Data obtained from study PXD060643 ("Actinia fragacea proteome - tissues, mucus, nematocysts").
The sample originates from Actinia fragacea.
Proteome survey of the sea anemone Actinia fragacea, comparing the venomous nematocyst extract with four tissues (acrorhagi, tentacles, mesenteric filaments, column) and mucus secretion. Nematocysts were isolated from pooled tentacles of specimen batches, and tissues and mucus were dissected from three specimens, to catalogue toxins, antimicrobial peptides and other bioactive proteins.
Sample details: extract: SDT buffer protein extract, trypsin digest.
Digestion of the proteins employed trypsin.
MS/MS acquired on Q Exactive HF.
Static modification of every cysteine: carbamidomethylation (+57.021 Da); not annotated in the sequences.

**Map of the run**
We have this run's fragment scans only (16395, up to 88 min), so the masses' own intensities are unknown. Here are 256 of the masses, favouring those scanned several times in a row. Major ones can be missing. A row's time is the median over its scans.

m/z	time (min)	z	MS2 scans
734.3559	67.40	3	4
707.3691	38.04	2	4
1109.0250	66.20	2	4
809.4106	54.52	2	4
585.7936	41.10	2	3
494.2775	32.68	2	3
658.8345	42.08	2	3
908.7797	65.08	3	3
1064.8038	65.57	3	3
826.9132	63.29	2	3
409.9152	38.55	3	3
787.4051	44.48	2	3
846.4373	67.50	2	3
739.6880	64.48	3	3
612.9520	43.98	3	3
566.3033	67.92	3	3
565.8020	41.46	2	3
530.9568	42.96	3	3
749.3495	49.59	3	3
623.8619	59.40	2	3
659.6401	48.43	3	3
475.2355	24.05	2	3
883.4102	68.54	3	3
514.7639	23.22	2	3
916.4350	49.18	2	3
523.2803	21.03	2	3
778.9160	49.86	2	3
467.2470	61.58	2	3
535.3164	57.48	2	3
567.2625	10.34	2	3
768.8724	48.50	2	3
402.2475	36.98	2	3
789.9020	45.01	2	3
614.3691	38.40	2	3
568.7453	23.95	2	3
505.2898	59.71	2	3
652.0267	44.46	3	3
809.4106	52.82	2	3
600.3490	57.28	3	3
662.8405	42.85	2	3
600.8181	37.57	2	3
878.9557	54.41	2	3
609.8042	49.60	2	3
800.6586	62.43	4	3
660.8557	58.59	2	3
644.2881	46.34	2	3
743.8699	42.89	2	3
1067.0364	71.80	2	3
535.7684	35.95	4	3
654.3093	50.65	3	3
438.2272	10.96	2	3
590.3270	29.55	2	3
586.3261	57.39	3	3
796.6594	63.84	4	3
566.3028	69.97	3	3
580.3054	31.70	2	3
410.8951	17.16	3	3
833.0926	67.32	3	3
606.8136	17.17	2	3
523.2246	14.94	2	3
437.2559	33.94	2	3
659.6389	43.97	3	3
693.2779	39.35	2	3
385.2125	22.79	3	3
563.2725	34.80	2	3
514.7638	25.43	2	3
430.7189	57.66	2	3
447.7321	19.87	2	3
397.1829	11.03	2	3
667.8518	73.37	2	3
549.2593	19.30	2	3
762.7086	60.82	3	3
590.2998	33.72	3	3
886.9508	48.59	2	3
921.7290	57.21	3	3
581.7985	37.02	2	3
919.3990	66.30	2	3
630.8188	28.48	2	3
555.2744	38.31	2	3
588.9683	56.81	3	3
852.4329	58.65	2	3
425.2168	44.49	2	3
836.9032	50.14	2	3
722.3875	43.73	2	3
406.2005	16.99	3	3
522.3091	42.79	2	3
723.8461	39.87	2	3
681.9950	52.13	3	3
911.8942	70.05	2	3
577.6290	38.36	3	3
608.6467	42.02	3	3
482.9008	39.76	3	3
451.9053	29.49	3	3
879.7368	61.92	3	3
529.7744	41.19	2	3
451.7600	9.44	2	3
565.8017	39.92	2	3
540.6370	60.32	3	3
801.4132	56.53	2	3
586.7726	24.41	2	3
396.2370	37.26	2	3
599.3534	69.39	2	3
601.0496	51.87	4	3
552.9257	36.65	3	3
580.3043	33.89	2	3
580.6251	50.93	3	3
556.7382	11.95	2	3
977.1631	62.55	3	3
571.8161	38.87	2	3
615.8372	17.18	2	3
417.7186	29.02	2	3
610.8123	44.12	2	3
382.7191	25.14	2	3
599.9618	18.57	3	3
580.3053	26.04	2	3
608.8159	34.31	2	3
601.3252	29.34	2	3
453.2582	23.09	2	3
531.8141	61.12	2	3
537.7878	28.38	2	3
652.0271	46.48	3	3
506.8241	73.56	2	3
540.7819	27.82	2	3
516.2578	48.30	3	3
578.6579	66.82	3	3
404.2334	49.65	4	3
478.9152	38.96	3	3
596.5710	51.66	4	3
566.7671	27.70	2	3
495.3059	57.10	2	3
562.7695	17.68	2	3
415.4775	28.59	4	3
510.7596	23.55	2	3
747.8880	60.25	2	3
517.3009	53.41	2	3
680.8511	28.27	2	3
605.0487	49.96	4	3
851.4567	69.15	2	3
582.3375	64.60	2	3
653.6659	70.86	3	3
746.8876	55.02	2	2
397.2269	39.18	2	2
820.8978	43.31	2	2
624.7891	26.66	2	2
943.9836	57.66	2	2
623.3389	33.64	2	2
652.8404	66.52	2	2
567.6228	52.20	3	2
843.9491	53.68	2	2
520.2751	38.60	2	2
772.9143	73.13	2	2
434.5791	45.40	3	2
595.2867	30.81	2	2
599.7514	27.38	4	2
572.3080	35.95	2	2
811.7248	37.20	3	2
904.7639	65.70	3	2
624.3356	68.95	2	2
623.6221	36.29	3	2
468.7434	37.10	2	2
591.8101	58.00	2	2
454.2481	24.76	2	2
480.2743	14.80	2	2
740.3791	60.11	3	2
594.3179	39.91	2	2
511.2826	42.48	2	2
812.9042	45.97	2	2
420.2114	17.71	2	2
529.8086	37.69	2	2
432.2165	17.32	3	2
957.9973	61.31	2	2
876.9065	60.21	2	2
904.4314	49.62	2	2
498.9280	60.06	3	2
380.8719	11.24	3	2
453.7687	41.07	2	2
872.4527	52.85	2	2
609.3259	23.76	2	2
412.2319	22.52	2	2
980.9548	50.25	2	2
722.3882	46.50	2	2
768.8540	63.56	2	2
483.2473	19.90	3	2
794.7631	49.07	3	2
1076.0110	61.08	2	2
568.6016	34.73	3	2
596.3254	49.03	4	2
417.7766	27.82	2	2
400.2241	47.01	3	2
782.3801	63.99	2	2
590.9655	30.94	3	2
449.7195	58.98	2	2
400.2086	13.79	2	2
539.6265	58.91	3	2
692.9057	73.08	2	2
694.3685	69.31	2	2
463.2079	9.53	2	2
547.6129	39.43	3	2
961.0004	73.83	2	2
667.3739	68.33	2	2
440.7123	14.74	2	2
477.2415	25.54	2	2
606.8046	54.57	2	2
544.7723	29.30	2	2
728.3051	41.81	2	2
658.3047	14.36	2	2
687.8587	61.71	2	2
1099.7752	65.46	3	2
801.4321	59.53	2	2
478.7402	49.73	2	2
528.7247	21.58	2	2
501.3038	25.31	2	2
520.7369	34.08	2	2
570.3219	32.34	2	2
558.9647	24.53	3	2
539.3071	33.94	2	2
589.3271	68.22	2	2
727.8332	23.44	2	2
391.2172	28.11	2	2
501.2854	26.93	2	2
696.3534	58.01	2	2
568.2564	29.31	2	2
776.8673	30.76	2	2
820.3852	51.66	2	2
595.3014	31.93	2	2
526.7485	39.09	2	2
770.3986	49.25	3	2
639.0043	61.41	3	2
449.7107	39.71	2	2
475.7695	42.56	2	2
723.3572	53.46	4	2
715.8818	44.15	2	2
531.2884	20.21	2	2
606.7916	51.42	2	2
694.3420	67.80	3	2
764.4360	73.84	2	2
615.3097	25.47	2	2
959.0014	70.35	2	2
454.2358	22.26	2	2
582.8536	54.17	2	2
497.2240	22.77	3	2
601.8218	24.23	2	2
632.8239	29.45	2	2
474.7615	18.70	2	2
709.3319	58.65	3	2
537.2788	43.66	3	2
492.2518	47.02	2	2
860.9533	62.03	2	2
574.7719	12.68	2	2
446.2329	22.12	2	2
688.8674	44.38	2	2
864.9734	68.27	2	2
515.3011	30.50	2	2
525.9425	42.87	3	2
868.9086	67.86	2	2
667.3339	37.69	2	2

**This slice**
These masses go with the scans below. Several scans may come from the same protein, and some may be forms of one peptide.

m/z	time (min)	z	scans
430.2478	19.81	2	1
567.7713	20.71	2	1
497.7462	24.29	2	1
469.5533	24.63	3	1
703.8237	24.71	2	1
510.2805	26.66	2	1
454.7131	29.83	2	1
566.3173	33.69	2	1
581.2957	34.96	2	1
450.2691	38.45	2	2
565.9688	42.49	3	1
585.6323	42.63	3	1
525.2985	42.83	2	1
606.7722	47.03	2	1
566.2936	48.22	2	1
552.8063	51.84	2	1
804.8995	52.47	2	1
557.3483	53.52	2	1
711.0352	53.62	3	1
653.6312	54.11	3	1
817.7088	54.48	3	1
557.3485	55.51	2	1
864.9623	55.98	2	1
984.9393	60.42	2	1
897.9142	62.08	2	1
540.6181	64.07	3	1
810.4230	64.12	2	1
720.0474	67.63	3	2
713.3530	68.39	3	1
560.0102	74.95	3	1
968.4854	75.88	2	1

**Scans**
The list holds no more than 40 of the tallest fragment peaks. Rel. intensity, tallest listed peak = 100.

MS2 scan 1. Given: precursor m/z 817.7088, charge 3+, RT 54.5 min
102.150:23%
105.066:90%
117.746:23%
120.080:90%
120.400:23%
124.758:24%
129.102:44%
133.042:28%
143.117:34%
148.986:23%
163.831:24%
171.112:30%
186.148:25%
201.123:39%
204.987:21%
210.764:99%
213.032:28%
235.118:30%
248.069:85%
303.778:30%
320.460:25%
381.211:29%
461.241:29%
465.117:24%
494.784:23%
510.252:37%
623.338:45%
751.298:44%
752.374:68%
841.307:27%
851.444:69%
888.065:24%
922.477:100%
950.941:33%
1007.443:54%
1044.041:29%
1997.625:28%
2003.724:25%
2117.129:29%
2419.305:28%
Proposed sequence: SCFGVPHNESADEVAVELEYAK - 0.90
Source protein: Eukaryotic translation initiation factor 3 subunit F (LOC116301758, A0A6P8IJ43, Actinia tenebrosa)
Fragment assignments: y3 381.211, y4 510.252, y5 623.338, y6 752.374, y7 851.444, y8 922.477, y17++ 950.941, b2 248.069, y1-H2O 129.102, y2-NH3 201.123, Imm-F 120.080, Imm-C(cam) 133.042

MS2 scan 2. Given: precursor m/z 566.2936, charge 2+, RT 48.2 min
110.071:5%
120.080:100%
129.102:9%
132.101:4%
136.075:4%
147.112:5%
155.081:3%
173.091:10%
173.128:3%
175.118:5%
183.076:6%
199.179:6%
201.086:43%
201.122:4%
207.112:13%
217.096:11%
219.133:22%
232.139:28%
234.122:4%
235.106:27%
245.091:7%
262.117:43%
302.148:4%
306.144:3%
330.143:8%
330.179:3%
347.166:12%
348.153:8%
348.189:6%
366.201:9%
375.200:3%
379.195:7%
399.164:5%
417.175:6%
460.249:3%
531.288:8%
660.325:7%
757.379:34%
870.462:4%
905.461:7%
Proposed sequence: not identified

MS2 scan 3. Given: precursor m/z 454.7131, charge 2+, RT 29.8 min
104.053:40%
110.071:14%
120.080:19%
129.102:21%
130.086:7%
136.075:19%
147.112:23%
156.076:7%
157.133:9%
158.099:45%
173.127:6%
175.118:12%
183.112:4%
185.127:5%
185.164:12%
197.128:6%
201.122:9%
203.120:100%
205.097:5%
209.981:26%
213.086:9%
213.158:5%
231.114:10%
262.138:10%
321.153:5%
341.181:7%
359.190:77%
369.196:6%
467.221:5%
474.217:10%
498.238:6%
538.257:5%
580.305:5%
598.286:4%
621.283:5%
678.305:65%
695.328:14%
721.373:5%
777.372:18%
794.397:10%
Proposed sequence: MVGFDPDK - 0.99
Source protein: Uncharacterized protein LOC116287357 (LOC116287357, A0A6P8H0D8, Actinia tenebrosa)
Fragment assignments: y1 147.112, y2 262.138, y3 359.190, y4 474.217, y5 621.283, y6 678.305, y7 777.372, b2 231.114, y1-H2O 129.102, y1-NH3 130.086, y3-H2O 341.181, a2 203.120, internal-GF 205.097, internal-DP 213.086, Imm-M 104.053, Imm-F 120.080

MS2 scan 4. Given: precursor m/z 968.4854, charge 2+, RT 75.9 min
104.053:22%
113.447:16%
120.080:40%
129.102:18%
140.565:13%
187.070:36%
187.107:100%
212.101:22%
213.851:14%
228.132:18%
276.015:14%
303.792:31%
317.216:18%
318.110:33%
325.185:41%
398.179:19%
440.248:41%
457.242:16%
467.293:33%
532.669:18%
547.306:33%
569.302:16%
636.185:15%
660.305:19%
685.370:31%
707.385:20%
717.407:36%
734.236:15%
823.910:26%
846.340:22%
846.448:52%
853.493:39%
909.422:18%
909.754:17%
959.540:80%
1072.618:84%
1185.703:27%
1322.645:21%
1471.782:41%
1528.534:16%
Proposed sequence: EGMFGDNIIIEGLTEGLK - 0.90
Source protein: Uncharacterized protein LOC116306425 isoform X1 (LOC116306425, A0A6P8IYU9, Actinia tenebrosa)
Fragment assignments: y3 317.216, y5 547.306, y7 717.407, y8 846.448, y9 959.540, y10 1072.618, y11 1185.703, y14 1471.782, b2 187.070, b3 318.110, y1-H2O 129.102, b7-NH3 734.236, b8-H2O 846.340, internal-NI 228.132, Imm-M 104.053, Imm-F 120.080

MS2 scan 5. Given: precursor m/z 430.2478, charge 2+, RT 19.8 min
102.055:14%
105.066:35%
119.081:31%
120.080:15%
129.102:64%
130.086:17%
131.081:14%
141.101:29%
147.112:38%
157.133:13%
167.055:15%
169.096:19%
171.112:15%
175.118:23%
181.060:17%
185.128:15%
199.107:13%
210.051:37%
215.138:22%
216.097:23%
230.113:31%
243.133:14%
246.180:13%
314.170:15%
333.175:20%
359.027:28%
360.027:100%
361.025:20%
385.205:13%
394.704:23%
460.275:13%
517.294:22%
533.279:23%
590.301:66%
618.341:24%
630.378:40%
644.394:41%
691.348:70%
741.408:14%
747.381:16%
Proposed sequence: TQLALGEK - 0.95
Source protein: Eukaryotic translation initiation factor 3 subunit F (LOC116301758, A0A6P8IJ43, Actinia tenebrosa)
Fragment assignments: y1 147.112, y3 333.175, y5 517.294, y6 630.378, b2 230.113, y1-H2O 129.102, y1-NH3 130.086, y7-NH3 741.408, Imm-E 102.055

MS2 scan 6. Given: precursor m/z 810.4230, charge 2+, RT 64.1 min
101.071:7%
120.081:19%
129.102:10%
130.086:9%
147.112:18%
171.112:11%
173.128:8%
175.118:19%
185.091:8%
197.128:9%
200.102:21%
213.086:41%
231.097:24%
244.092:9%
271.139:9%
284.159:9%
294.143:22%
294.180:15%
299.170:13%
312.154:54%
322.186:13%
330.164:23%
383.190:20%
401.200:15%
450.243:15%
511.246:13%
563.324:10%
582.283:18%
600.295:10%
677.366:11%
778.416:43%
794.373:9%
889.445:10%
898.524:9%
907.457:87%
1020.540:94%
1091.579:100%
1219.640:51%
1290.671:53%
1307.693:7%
Proposed sequence: ETVAQAIETNIQFR - 0.99
Source protein: Uncharacterized protein LOC116287357 (LOC116287357, A0A6P8H0D8, Actinia tenebrosa)
Fragment assignments: y1 175.118, y2 322.186, y3 450.243, y4 563.324, y5 677.366, y6 778.416, y7 907.457, y8 1020.540, y9 1091.579, y10 1219.640, y11 1290.671, b2 231.097, b3 330.164, b4 401.200, b6 600.295, y7-H2O 889.445, b2-H2O 213.086, b3-H2O 312.154, b4-H2O 383.190, b5-H2O 511.246, b6-H2O 582.283, internal-VA 171.112, internal-AQ 200.102, internal-AQA 271.139, internal-VAQ 299.170, Imm-Q 101.071, Imm-F 120.081

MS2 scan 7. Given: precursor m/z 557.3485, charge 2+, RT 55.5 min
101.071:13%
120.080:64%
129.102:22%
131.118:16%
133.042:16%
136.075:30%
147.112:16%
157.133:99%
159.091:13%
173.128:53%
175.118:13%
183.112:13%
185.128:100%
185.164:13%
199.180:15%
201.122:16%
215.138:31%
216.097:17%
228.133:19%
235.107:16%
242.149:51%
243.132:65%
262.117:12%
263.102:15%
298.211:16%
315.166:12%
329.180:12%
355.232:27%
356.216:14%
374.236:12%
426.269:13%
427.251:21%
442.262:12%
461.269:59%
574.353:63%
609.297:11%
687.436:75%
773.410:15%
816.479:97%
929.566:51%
Proposed sequence: ALIEIISQVK - 0.99
Source protein: Deoxyuridine 5'-triphosphate nucleotidohydrolase (LOC116296262, A0A6P8HUM0, Actinia tenebrosa)
Fragment assignments: y1 147.112, y3 374.236, y4 461.269, y5 574.353, y6 687.436, y7 816.479, y8 929.566, b2 185.128, b3 298.211, b4 427.251, y1-H2O 129.102, a2 157.133, internal-IS-CO 173.128, internal-IS-H2O 183.112, internal-IS 201.122, internal-IE-CO 215.138, internal-SQ 216.097, internal-QV 228.133, internal-IE 243.132, internal-SQV 315.166, internal-ISQ 329.180, internal-LIE 356.216, internal-IISQ 442.262, Imm-Q 101.071

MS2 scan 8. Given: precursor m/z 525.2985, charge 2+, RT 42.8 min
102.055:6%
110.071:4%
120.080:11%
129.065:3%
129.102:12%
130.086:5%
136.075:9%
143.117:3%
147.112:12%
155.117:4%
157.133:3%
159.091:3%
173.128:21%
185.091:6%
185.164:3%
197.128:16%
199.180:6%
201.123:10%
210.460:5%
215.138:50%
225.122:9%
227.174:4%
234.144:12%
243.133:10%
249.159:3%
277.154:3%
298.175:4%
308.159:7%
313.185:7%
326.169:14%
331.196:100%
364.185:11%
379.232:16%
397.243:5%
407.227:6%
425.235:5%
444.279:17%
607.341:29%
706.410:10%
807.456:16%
Proposed sequence: ELTVYLPSK - 0.99
Source protein: Uncharacterized protein LOC116287357 (LOC116287357, A0A6P8H0D8, Actinia tenebrosa)
Fragment assignments: y1 147.112, y2 234.144, y3 331.196, y4 444.279, y5 607.341, y6 706.410, y7 807.456, b2 243.133, y1-H2O 129.102, y1-NH3 130.086, y3-H2O 313.185, b2-H2O 225.122, b3-H2O 326.169, b4-H2O 425.235, a1 102.055, a2 215.138, internal-TV-CO 173.128, internal-PS 185.091, internal-TV 201.123, internal-YL-CO 249.159, internal-YL 277.154, internal-LPS 298.175, internal-TVY 364.185, Imm-Y 136.075

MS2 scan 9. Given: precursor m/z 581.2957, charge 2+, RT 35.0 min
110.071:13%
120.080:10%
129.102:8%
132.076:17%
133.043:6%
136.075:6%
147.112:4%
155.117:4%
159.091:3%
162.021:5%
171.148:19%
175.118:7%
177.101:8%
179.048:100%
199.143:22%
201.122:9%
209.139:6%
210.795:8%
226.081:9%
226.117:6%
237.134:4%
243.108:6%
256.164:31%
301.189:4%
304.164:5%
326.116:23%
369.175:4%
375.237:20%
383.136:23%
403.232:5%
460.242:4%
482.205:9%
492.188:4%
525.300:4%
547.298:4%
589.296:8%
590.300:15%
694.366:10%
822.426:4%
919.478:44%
Proposed sequence: NQPQFIQMR - 0.99
Source protein: UV excision repair protein RAD23 (LOC116298505, A0A6P8I2V1, Actinia tenebrosa)
Fragment assignments: y1 175.118, y4 547.298, y5 694.366, y6 822.426, y7 919.478, y7++ 460.242, b2 243.108, b2-NH3 226.081, Imm-F 120.080

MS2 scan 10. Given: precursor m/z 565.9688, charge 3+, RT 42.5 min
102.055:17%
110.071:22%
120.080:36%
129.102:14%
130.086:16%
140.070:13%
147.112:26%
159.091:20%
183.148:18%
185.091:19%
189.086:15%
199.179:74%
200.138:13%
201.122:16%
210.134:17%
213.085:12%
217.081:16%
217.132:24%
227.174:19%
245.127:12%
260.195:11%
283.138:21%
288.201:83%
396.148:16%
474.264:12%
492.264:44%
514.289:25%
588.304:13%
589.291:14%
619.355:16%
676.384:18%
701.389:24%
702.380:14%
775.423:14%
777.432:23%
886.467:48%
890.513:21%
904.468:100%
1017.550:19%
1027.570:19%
Proposed sequence: ETNNPIHLTVDTTLK - 0.99
Source protein: Eukaryotic translation initiation factor 3 subunit F (LOC116301758, A0A6P8IJ43, Actinia tenebrosa)
Fragment assignments: y1 147.112, y2 260.195, y6 676.384, y7 777.432, y8 890.513, y9 1027.570, y9++ 514.289, y11++ 619.355, y1-H2O 129.102, y1-NH3 130.086, b2-H2O 213.085, a1 102.055, Imm-H 110.071
Likely interfering peptide: FPGQLNADLR/2 at m/z 565.80, with b2 245.127, y2 288.201, y4 474.264, y5 588.304, y6 701.389, y8 886.467

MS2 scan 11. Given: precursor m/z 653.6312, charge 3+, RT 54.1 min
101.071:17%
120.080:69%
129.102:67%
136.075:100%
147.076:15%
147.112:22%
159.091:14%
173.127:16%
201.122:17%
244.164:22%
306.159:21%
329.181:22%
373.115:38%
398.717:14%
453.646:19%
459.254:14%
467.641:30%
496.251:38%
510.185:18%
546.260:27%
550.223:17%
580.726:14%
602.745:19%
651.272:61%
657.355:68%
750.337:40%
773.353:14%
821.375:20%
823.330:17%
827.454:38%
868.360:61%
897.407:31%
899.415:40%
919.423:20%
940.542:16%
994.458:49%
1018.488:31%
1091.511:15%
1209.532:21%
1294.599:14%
Proposed sequence: KGYFPCDPPFVTDEMR - 0.99
Source protein: Uncharacterized protein LOC116287357 (LOC116287357, A0A6P8H0D8, Actinia tenebrosa)
Fragment assignments: y2 306.159, y4 550.223, y5 651.272, y6 750.337, y7 897.407, y8 994.458, y9 1091.511, y9++ 546.260, b4 496.251, b7 868.360, b10 1209.532, internal-VT-CO 173.127, internal-VT 201.122, internal-PCD 373.115, Imm-F 120.080, Imm-Y 136.075
Likely interfering peptide: KPGPDNYFVLGLPTGGTPK/3 at m/z 653.35, with y1 147.112, y2 244.164, y5 459.254, y7 657.355, y9 827.454, b8 919.423, y10 940.542, b9 1018.488

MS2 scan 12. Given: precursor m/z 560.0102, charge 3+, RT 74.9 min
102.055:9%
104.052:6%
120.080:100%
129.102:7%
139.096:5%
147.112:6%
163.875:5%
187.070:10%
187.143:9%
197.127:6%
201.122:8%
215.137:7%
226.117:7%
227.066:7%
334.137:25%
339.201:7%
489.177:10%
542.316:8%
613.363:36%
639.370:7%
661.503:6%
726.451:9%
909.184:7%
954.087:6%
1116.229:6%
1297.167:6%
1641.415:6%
Proposed sequence: LTLVDPVTLLPQLQK - 0.90
Source protein: Cullin-associated NEDD8-dissociated protein 1-like isoform X1 (LOC116298808, A0A6P8I7D8, Actinia tenebrosa)
Fragment assignments: y1 147.112, y5 613.363, y6 726.451, b2 215.137, b5 542.316, b6 639.370, y1-H2O 129.102, b2-H2O 197.127, a2 187.143, internal-LPQ 339.201

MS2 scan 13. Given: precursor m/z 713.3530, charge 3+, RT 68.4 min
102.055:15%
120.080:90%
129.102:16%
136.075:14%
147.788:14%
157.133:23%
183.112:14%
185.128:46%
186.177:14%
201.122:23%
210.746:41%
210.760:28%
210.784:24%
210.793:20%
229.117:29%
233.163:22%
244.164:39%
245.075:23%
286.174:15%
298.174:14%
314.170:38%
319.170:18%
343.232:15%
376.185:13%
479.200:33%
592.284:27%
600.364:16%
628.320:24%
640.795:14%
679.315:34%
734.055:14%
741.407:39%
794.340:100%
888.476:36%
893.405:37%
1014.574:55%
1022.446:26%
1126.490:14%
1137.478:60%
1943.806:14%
Proposed sequence: DSKPSIIFIDEVDSLCGSR - 0.99
Source protein: vesicle-fusing ATPase (LOC116298552, A0A6P8I6G7, Actinia tenebrosa)
Fragment assignments: y3 319.170, y4 479.200, y5 592.284, y6 679.315, y7 794.340, y8 893.405, y9 1022.446, y10 1137.478, b6 628.320, b7 741.407, b8 888.476, internal-SI-H2O 183.112, internal-SI 201.122, internal-ID 229.117, internal-DE 245.075, internal-PSI 298.174, internal-FID 376.185, Imm-E 102.055, Imm-F 120.080

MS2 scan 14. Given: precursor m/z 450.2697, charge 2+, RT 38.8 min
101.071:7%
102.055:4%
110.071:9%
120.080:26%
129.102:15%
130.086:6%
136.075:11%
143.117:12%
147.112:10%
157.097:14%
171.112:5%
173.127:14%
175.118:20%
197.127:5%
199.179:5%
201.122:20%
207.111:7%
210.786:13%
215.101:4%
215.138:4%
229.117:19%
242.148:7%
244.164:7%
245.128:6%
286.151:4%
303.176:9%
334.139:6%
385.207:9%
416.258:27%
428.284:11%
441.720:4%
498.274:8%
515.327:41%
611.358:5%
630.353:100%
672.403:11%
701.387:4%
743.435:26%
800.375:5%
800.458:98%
Proposed sequence: VGIDVLQR - 0.99
Source protein: Eukaryotic translation initiation factor 3 subunit F (LOC116301758, A0A6P8IJ43, Actinia tenebrosa)
Fragment assignments: y1 175.118, y2 303.176, y3 416.258, y4 515.327, y5 630.353, y6 743.435, y7 800.458, b2 157.097, b4 385.207, y2-NH3 286.151, a2 129.102, internal-GI-CO 143.117, internal-GI 171.112, internal-ID-CO 201.122, internal-DV 215.101, internal-ID 229.117, internal-LQ 242.148, Imm-Q 101.071

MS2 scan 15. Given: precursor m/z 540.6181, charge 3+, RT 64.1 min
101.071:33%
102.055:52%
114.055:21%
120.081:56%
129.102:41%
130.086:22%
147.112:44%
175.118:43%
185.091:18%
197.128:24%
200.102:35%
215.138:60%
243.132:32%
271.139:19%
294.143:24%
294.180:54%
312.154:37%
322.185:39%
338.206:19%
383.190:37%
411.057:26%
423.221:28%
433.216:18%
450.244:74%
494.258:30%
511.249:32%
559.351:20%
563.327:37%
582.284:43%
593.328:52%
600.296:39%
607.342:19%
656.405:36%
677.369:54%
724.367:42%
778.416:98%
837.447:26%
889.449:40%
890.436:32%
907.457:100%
Same neutral mass as scan 6, at another charge and at about the same time. Recurring here: scan 6's b6, y1, y2, y3, y4, y5, y6 and y7.
Proposed sequence: ETVAQAIETNIQFR - 0.99
Source protein: Uncharacterized protein LOC116287357 (LOC116287357, A0A6P8H0D8, Actinia tenebrosa)
Fragment assignments: y1 175.118, y2 322.185, y3 450.244, y4 563.327, y5 677.369, y6 778.416, y7 907.457, b6 600.296, y3-NH3 433.216, y7-H2O 889.449, y7-NH3 890.436, b3-H2O 312.154, b4-H2O 383.190, b5-H2O 511.249, b6-H2O 582.284, a1 102.055, internal-AQ 200.102, internal-IE-CO 215.138, internal-IE 243.132, internal-AQA 271.139, Imm-Q 101.071, Imm-F 120.081

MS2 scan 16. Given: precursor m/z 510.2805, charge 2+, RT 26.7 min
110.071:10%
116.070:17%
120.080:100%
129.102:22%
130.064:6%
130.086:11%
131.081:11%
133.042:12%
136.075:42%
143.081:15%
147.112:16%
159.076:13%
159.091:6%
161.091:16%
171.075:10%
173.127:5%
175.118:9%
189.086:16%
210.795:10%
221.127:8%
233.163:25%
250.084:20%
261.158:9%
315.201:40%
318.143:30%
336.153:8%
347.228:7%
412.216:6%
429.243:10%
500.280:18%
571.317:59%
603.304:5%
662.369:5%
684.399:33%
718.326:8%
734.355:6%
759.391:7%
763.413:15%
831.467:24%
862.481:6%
Proposed sequence: STFLAANPAK - 0.99
Source protein: Uncharacterized protein LOC116306425 isoform X1 (LOC116306425, A0A6P8IYU9, Actinia tenebrosa)
Fragment assignments: y1 147.112, y3 315.201, y4 429.243, y5 500.280, y6 571.317, y7 684.399, y8 831.467, b2 189.086, b3 336.153, y1-H2O 129.102, y1-NH3 130.086, y4-NH3 412.216, b2-H2O 171.075, b3-H2O 318.143, a2 161.091, internal-AA 143.081, internal-FL-CO 233.163, internal-FL 261.158, Imm-F 120.080

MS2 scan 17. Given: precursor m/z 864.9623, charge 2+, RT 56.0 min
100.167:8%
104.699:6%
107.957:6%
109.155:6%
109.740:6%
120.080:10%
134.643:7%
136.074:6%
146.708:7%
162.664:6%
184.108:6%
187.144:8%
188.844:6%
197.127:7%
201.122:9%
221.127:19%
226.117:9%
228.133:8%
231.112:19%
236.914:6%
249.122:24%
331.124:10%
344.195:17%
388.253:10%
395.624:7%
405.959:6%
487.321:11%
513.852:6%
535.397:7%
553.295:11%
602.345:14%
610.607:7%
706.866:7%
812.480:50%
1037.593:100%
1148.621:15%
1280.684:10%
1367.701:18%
Proposed sequence: FTISDQPQPIDVQLK - 0.99
Source protein: Cullin-associated NEDD8-dissociated protein 1-like isoform X1 (LOC116298808, A0A6P8I7D8, Actinia tenebrosa)
Fragment assignments: y3 388.253, y4 487.321, y5 602.345, y7 812.480, y9 1037.593, y11 1280.684, y12 1367.701, b2 249.122, y10-NH3 1148.621, b2-H2O 231.112, b3-H2O 344.195, a2 221.127, internal-IS 201.122, internal-QP 226.117, internal-VQ 228.133, internal-SDQ 331.124, internal-PIDVQ 553.295, Imm-F 120.080

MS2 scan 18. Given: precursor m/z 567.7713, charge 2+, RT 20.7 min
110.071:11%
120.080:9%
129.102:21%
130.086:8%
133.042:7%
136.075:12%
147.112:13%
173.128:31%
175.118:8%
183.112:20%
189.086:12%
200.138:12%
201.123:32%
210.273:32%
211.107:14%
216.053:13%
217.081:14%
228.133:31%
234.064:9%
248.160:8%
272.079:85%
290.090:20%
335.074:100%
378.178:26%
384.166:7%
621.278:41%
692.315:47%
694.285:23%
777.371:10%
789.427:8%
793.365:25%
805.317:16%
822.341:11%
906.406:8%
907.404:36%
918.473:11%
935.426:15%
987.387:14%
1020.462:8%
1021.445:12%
Proposed sequence: LNNTAGWCAK - 0.99
Source protein: Uncharacterized protein LOC116306425 isoform X1 (LOC116306425, A0A6P8IYU9, Actinia tenebrosa)
Fragment assignments: y1 147.112, y3 378.178, y5 621.278, y6 692.315, y7 793.365, y8 907.404, y9 1021.445, b2 228.133, y1-H2O 129.102, y1-NH3 130.086, y2-NH3 201.123, b2-NH3 211.107, a2 200.138, Imm-C(cam) 133.042

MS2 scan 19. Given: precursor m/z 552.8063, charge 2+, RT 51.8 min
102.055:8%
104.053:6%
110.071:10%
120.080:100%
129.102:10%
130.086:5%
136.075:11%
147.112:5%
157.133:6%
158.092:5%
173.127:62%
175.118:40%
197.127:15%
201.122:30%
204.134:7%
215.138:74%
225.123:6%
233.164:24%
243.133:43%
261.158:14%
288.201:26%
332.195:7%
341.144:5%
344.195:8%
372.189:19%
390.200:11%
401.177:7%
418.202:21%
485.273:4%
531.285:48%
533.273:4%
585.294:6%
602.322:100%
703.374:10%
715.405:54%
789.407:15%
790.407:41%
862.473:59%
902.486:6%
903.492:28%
Proposed sequence: ELFLAIQDR - 0.99
Source protein: Uncharacterized protein LOC116306425 isoform X1 (LOC116306425, A0A6P8IYU9, Actinia tenebrosa)
Fragment assignments: y1 175.118, y3 418.202, y4 531.285, y5 602.322, y6 715.405, y7 862.473, b2 243.133, b3 390.200, y1-NH3 158.092, y3-NH3 401.177, y5-NH3 585.294, b2-H2O 225.123, b3-H2O 372.189, b4-H2O 485.273, a1 102.055, a2 215.138, internal-LF-CO 233.164, internal-LF 261.158, internal-FLA 332.195, Imm-F 120.080

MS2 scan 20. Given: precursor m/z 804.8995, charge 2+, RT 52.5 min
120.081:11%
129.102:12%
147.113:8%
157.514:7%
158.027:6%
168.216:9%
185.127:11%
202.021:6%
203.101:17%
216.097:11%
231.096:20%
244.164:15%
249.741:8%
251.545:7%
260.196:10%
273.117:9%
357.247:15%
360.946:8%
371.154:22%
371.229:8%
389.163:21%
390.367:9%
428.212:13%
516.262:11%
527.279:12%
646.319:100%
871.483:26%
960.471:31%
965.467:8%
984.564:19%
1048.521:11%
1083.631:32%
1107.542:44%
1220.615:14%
Proposed sequence: TEGTIFSQVPCEIK - 0.99
Source protein: Eukaryotic translation initiation factor 3 subunit F (LOC116301758, A0A6P8IJ43, Actinia tenebrosa)
Fragment assignments: y1 147.113, y2 260.196, y5 646.319, y8 960.471, y9 1107.542, y10 1220.615, b2 231.096, b4 389.163, y1-H2O 129.102, y3-H2O 371.229, b4-H2O 371.154, a2 203.101, internal-SQ 216.097, Imm-F 120.081

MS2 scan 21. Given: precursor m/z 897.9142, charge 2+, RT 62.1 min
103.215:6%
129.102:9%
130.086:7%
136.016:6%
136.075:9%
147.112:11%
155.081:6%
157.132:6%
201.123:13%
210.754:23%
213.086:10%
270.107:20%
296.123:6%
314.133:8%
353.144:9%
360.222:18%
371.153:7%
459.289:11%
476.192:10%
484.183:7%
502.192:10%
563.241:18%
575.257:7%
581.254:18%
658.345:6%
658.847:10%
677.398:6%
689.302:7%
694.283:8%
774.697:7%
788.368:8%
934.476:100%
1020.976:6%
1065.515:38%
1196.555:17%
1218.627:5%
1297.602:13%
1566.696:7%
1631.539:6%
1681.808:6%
Proposed sequence: EVGPDTMMPCFAVNVK - 0.99
Source protein: Uncharacterized protein LOC116287357 (LOC116287357, A0A6P8H0D8, Actinia tenebrosa)
Fragment assignments: y1 147.112, y3 360.222, y4 459.289, y6 677.398, y8 934.476, y9 1065.515, y10 1196.555, y11 1297.602, y14 1566.696, y1-H2O 129.102, y1-NH3 130.086, b6-H2O 581.254, a2 201.123, internal-GP 155.081, internal-PD 213.086, internal-GPD 270.107, internal-PDT-H2O 296.123, internal-PDT 314.133, internal-GPDT 371.153, internal-PCFA 476.192, internal-PCFAV 575.257, internal-PCFAVN 689.302

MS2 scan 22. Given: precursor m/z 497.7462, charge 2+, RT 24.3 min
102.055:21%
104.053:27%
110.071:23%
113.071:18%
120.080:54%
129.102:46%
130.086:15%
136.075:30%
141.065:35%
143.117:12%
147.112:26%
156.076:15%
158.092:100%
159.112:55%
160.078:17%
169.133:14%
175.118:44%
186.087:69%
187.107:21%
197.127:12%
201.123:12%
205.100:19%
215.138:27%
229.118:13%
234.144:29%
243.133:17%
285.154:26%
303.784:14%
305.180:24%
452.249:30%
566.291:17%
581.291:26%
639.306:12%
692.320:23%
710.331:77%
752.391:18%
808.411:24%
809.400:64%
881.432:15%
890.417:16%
Proposed sequence: NAVEEFASK - 0.99
Source protein: Serine hydroxymethyltransferase (LOC116294984, A0A6P8HQA2, Actinia tenebrosa)
Fragment assignments: y1 147.112, y2 234.144, y3 305.180, y4 452.249, y5 581.291, y6 710.331, y7 809.400, b2 186.087, b3 285.154, y1-H2O 129.102, y1-NH3 130.086, y6-H2O 692.320, a2 158.092, internal-VE-CO 201.123, internal-VE 229.118, Imm-E 102.055, Imm-F 120.080

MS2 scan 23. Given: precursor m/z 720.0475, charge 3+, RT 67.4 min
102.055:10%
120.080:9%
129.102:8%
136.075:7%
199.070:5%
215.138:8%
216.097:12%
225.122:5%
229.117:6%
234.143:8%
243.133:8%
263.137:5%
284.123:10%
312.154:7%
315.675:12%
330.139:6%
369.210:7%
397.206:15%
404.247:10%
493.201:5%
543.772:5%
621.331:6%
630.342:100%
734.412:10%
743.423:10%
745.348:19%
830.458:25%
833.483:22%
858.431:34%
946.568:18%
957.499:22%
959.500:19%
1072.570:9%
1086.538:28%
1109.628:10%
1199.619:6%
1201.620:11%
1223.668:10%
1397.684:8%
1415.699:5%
Proposed sequence: KPDFEQLVELESIPEGISK - 0.99
Source protein: Uncharacterized protein LOC116287357 (LOC116287357, A0A6P8H0D8, Actinia tenebrosa)
Fragment assignments: y2 234.143, y4 404.247, y6 630.342, y6++ 315.675, y7 743.423, y8 830.458, y9 959.500, y11 1201.620, b6 745.348, b7 858.431, b8 957.499, b9 1086.538, b9++ 543.772, b10 1199.619, b12 1415.699, y1-H2O 129.102, b12-H2O 1397.684, internal-EL-CO 215.138, internal-EL-H2O 225.122, internal-VE 229.117, internal-EL 243.133, internal-PEG 284.123, internal-IPEG 397.206, Imm-E 102.055, Imm-F 120.080

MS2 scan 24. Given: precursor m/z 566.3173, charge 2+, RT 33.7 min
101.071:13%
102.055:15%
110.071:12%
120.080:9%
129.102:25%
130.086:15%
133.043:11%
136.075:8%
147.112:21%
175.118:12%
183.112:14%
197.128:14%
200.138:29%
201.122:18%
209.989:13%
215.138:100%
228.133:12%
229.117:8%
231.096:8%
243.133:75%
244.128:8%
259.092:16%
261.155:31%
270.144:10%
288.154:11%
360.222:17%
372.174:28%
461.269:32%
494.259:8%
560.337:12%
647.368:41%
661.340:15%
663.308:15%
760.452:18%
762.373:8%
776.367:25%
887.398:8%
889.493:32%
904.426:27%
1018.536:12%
Proposed sequence: LEEISVTVNK - 0.99
Source protein: Serine hydroxymethyltransferase (LOC116294984, A0A6P8HQA2, Actinia tenebrosa)
Fragment assignments: y1 147.112, y2 261.155, y3 360.222, y4 461.269, y5 560.337, y6 647.368, y7 760.452, y8 889.493, y9 1018.536, b2 243.133, b3 372.174, y1-H2O 129.102, y1-NH3 130.086, y2-NH3 244.128, a2 215.138, internal-IS-H2O 183.112, internal-IS 201.122, internal-EE-CO 231.096, internal-EE 259.092, internal-SVT-H2O 270.144, internal-SVT 288.154, Imm-E 102.055

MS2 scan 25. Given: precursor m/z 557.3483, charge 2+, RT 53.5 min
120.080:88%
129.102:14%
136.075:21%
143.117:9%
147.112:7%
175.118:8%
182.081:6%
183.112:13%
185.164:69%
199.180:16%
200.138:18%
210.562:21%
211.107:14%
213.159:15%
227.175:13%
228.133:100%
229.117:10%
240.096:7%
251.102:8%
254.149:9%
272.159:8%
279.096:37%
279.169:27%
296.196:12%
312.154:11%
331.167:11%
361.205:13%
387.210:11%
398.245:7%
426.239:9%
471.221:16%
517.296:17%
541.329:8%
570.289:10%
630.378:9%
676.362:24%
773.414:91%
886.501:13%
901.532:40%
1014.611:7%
Proposed sequence: VIGTLLGVVDK - 0.99
Source protein: Eukaryotic translation initiation factor 3 subunit F (LOC116301758, A0A6P8IJ43, Actinia tenebrosa)
Fragment assignments: y1 147.112, y3 361.205, y5 517.296, y6 630.378, y9 901.532, y10 1014.611, b2 213.159, y1-H2O 129.102, a2 185.164, internal-IGT-H2O 254.149, internal-IGT 272.159

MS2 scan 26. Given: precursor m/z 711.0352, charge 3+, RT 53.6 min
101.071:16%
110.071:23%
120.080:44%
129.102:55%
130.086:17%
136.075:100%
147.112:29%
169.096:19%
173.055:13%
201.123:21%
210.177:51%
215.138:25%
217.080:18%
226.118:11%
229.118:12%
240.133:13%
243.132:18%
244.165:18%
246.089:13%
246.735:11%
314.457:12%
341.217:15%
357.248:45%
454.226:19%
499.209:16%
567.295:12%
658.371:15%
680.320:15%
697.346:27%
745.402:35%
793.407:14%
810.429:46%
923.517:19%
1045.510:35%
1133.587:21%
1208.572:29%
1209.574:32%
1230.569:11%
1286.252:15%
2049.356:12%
Proposed sequence: DLKPENLLYGDQSETAPLK - 0.99
Source protein: Calcium/calmodulin-dependent protein kinase type IV (LOC116306039, A0A6P8IWZ9, Actinia tenebrosa)
Fragment assignments: y1 147.112, y3 357.248, y6 658.371, y7 745.402, y10 1045.510, y11 1208.572, b2 229.118, b6 697.346, b7 810.429, b8 923.517, y1-H2O 129.102, y1-NH3 130.086, b6-NH3 680.320, b7-NH3 793.407, a2 201.123, internal-AP 169.096, internal-GD 173.055, internal-SE 217.080, internal-NLL 341.217, internal-PENL 454.226, Imm-Q 101.071, Imm-Y 136.075, y11 isotope 1209.574

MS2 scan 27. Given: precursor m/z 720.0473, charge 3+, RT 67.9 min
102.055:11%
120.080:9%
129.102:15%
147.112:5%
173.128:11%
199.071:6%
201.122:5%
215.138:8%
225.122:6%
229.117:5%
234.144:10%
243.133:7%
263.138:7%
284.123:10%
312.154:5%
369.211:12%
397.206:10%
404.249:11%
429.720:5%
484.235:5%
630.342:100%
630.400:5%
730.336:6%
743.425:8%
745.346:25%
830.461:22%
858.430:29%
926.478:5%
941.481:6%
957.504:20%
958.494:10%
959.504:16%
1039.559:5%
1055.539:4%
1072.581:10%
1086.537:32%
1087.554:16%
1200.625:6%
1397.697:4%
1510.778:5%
Same precursor as scan 23. Recurring here: scan 23's b8, b9, y2, y4, y6, y7, y8 and y9.
Proposed sequence: KPDFEQLVELESIPEGISK - 0.99
Source protein: Uncharacterized protein LOC116287357 (LOC116287357, A0A6P8H0D8, Actinia tenebrosa)
Fragment assignments: y1 147.112, y2 234.144, y4 404.249, y6 630.342, y7 743.425, y8 830.461, y9 959.504, y10 1072.581, b6 745.346, b7 858.430, b7++ 429.720, b8 957.504, b9 1086.537, y1-H2O 129.102, y9-H2O 941.481, b12-H2O 1397.697, b13-H2O 1510.778, internal-SI-CO 173.128, internal-SI 201.122, internal-EL-CO 215.138, internal-EL-H2O 225.122, internal-VE 229.117, internal-EL 243.133, internal-PEG 284.123, internal-IPEG 397.206, internal-PEGIS 484.235, internal-PDFEQL 730.336, Imm-E 102.055, Imm-F 120.080

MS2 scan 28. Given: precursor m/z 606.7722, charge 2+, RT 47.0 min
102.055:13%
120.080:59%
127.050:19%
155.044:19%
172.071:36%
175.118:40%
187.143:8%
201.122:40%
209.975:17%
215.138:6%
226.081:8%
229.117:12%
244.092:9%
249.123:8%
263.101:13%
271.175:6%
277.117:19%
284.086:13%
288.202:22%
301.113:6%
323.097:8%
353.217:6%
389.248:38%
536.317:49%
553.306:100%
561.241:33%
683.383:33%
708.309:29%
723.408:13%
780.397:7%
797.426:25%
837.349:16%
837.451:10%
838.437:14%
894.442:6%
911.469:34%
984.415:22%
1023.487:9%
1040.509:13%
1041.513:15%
Proposed sequence: EVFEFPCER - 0.99
Source protein: Uncharacterized protein LOC116306425 isoform X1 (LOC116306425, A0A6P8IYU9, Actinia tenebrosa)
Fragment assignments: y1 175.118, y4 561.241, y5 708.309, y6 837.349, y7 984.415, b2 229.117, a1 102.055, a2 201.122, Imm-F 120.080

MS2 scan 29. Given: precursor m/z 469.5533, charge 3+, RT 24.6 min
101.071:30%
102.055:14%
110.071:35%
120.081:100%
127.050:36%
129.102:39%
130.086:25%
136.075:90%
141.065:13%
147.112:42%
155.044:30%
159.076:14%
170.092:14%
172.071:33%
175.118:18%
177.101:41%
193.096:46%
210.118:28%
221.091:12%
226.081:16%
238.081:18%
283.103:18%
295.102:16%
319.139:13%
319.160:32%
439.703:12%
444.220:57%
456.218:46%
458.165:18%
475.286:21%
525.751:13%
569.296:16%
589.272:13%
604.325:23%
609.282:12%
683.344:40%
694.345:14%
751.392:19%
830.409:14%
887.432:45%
Proposed sequence: GNQGYGFNLHGDK - 0.99
Source protein: Na(+)/H(+) exchange regulatory cofactor NHE-RF1-like (LOC116300885, A0A6P8IG82, Actinia tenebrosa)
Fragment assignments: y1 147.112, y3 319.160, y4 456.218, y5 569.296, y6 683.344, y7 830.409, y8 887.432, y8++ 444.220, y9++ 525.751, b2 172.071, y1-H2O 129.102, y1-NH3 130.086, y11-H2O++ 609.282, b2-NH3 155.044, b3-NH3 283.103, internal-GY-CO 193.096, internal-GY 221.091, internal-GFN 319.139, Imm-Q 101.071, Imm-H 110.071, Imm-F 120.081, Imm-Y 136.075

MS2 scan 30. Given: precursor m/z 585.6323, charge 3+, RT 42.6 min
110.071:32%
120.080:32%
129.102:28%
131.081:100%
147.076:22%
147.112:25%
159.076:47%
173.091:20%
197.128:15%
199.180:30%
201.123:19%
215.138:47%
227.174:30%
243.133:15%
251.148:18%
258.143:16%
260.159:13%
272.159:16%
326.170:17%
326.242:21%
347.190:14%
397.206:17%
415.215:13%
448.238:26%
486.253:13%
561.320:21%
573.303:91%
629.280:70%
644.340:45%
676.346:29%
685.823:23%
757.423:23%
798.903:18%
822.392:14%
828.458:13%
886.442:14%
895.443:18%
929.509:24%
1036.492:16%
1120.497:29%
Proposed sequence: SALILHDDDVDITAEK - 0.99
Source protein: Large ribosomal subunit protein P1 (LOC116286508, A0A6P8H8Z8, Actinia tenebrosa)
Fragment assignments: y1 147.112, y3 347.190, y4 448.238, y5 561.320, y6 676.346, y10 1120.497, y11++ 629.280, y12++ 685.823, y14++ 798.903, b2 159.076, b3 272.159, y1-H2O 129.102, y2-H2O 258.143, a2 131.081, internal-TA 173.091, internal-IT-H2O 197.128, internal-LI-CO 199.180, internal-IT 215.138, internal-LI 227.174, internal-LH 251.148, internal-ITAE 415.215, Imm-H 110.071

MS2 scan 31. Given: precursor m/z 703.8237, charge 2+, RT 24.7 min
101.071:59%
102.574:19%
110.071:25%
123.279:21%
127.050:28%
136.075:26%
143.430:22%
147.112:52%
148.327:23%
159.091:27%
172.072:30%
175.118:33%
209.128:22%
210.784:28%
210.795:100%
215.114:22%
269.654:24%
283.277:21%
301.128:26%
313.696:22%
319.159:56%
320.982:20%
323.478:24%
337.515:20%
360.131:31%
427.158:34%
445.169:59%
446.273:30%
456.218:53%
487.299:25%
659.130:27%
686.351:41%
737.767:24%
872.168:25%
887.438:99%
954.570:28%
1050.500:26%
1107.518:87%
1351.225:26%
The same neutral mass as scan 29, in a different charge state and at about the same time. Recurring here: scan 29's b2, y1, y3, y4 and y8.
Proposed sequence: GNQGYGFNLHGDK - 0.99
Source protein: Na(+)/H(+) exchange regulatory cofactor NHE-RF1-like (LOC116300885, A0A6P8IG82, Actinia tenebrosa)
Fragment assignments: y1 147.112, y3 319.159, y4 456.218, y8 887.438, y9 1050.500, y10 1107.518, b2 172.072, Imm-Q 101.071, Imm-H 110.071, Imm-Y 136.075

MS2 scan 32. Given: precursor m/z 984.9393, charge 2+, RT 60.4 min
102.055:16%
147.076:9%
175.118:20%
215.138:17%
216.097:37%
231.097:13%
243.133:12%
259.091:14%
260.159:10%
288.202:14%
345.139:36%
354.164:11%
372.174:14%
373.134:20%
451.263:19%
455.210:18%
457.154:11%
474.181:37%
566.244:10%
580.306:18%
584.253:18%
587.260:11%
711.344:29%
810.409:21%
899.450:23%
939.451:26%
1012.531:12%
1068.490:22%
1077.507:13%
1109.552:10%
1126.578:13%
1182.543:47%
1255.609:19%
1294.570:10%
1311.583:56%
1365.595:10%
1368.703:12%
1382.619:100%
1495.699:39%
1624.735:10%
Proposed sequence: TNEELAENEEVMEYLR - 0.90
Source protein: Uncharacterized protein LOC116287357 (LOC116287357, A0A6P8H0D8, Actinia tenebrosa)
Fragment assignments: y1 175.118, y2 288.202, y3 451.263, y4 580.306, y5 711.344, y6 810.409, y7 939.451, y8 1068.490, y9 1182.543, y10 1311.583, y11 1382.619, y12 1495.699, y13 1624.735, b2 216.097, b3 345.139, b4 474.181, b5 587.260, y11-NH3 1365.595, b4-NH3 457.154, internal-EL-CO 215.138, internal-EE-CO 231.097, internal-EL 243.133, internal-EE 259.091, internal-EEL-H2O 354.164, internal-EEL 372.174, internal-NEE 373.134, Imm-E 102.055

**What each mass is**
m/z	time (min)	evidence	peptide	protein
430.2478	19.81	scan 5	TQLALGEK	Eukaryotic translation initiation factor 3 subunit F (A0A6P8IJ43)
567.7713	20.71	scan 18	LNNTAGWCAK	Uncharacterized protein LOC116306425 isoform X1 (A0A6P8IYU9)
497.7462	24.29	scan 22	NAVEEFASK	Serine hydroxymethyltransferase (A0A6P8HQA2)
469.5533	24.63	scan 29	GNQGYGFNLHGDK	Na(+)/H(+) exchange regulatory cofactor NHE-RF1-like (A0A6P8IG82)
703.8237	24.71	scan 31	GNQGYGFNLHGDK	Na(+)/H(+) exchange regulatory cofactor NHE-RF1-like (A0A6P8IG82)
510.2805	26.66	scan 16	STFLAANPAK	Uncharacterized protein LOC116306425 isoform X1 (A0A6P8IYU9)
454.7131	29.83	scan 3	MVGFDPDK	Uncharacterized protein LOC116287357 (A0A6P8H0D8)
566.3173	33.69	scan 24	LEEISVTVNK	Serine hydroxymethyltransferase (A0A6P8HQA2)
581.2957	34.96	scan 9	NQPQFIQMR	UV excision repair protein RAD23 (A0A6P8I2V1)
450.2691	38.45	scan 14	VGIDVLQR	Eukaryotic translation initiation factor 3 subunit F (A0A6P8IJ43)
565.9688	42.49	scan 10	ETNNPIHLTVDTTLK	Eukaryotic translation initiation factor 3 subunit F (A0A6P8IJ43)
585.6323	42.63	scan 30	SALILHDDDVDITAEK	Large ribosomal subunit protein P1 (A0A6P8H8Z8)
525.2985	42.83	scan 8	ELTVYLPSK	Uncharacterized protein LOC116287357 (A0A6P8H0D8)
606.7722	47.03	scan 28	EVFEFPCER	Uncharacterized protein LOC116306425 isoform X1 (A0A6P8IYU9)
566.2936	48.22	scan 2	no label	-
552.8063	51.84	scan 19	ELFLAIQDR	Uncharacterized protein LOC116306425 isoform X1 (A0A6P8IYU9)
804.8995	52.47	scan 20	TEGTIFSQVPCEIK	Eukaryotic translation initiation factor 3 subunit F (A0A6P8IJ43)
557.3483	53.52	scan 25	VIGTLLGVVDK	Eukaryotic translation initiation factor 3 subunit F (A0A6P8IJ43)
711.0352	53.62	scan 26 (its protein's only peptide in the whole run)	DLKPENLLYGDQSETAPLK	Calcium/calmodulin-dependent protein kinase type IV (A0A6P8IWZ9) (rests on one peptide)
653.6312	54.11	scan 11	KGYFPCDPPFVTDEMR	Uncharacterized protein LOC116287357 (A0A6P8H0D8)
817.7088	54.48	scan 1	SCFGVPHNESADEVAVELEYAK	Eukaryotic translation initiation factor 3 subunit F (A0A6P8IJ43)
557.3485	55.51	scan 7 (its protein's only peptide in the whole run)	ALIEIISQVK	Deoxyuridine 5'-triphosphate nucleotidohydrolase (A0A6P8HUM0) (rests on one peptide)
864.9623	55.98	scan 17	FTISDQPQPIDVQLK	Cullin-associated NEDD8-dissociated protein 1-like isoform X1 (A0A6P8I7D8)
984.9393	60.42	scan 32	TNEELAENEEVMEYLR	Uncharacterized protein LOC116287357 (A0A6P8H0D8)
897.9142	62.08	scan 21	EVGPDTMMPCFAVNVK	Uncharacterized protein LOC116287357 (A0A6P8H0D8)
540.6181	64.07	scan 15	ETVAQAIETNIQFR	Uncharacterized protein LOC116287357 (A0A6P8H0D8)
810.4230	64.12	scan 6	ETVAQAIETNIQFR	Uncharacterized protein LOC116287357 (A0A6P8H0D8)
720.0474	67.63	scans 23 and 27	KPDFEQLVELESIPEGISK	Uncharacterized protein LOC116287357 (A0A6P8H0D8)
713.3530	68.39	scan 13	DSKPSIIFIDEVDSLCGSR	vesicle-fusing ATPase (A0A6P8I6G7)
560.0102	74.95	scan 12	LTLVDPVTLLPQLQK	Cullin-associated NEDD8-dissociated protein 1-like isoform X1 (A0A6P8I7D8)
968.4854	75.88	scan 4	EGMFGDNIIIEGLTEGLK	Uncharacterized protein LOC116306425 isoform X1 (A0A6P8IYU9)

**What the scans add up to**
- Scans 1, 5, 10, 14, 20 and 25: 6 peptides of Eukaryotic translation initiation factor 3 subunit F (LOC116301758, A0A6P8IJ43, Actinia tenebrosa). These scans cover residues 33-43, 50-71, 110-124, 144-157, 164-171 and 263-270 of its 275 residues.
- Scans 3, 6, 8, 11, 15, 21, 23, 27 and 32: 7 peptides of Uncharacterized protein LOC116287357 (LOC116287357, A0A6P8H0D8, Actinia tenebrosa). These scans cover residues 54-83, 166-173, 218-226, 571-602 and 863-881 of its 946 residues.
- Scans 4, 16, 18, 19 and 28: 5 peptides of Uncharacterized protein LOC116306425 isoform X1 (LOC116306425, A0A6P8IYU9, Actinia tenebrosa). These scans cover residues 115-123, 404-421, 453-462, 1177-1185 and 1248-1257 of its 1278 residues.
- Scans 12 and 17: 2 peptides of Cullin-associated NEDD8-dissociated protein 1-like isoform X1 (LOC116298808, A0A6P8I7D8, Actinia tenebrosa). These scans cover residues 961-975 and 994-1008 of its 1231 residues.
- Scans 22 and 24: 2 peptides of Serine hydroxymethyltransferase (LOC116294984, A0A6P8HQA2, Actinia tenebrosa). These scans cover residues 369-378 and 456-464 of its 473 residues.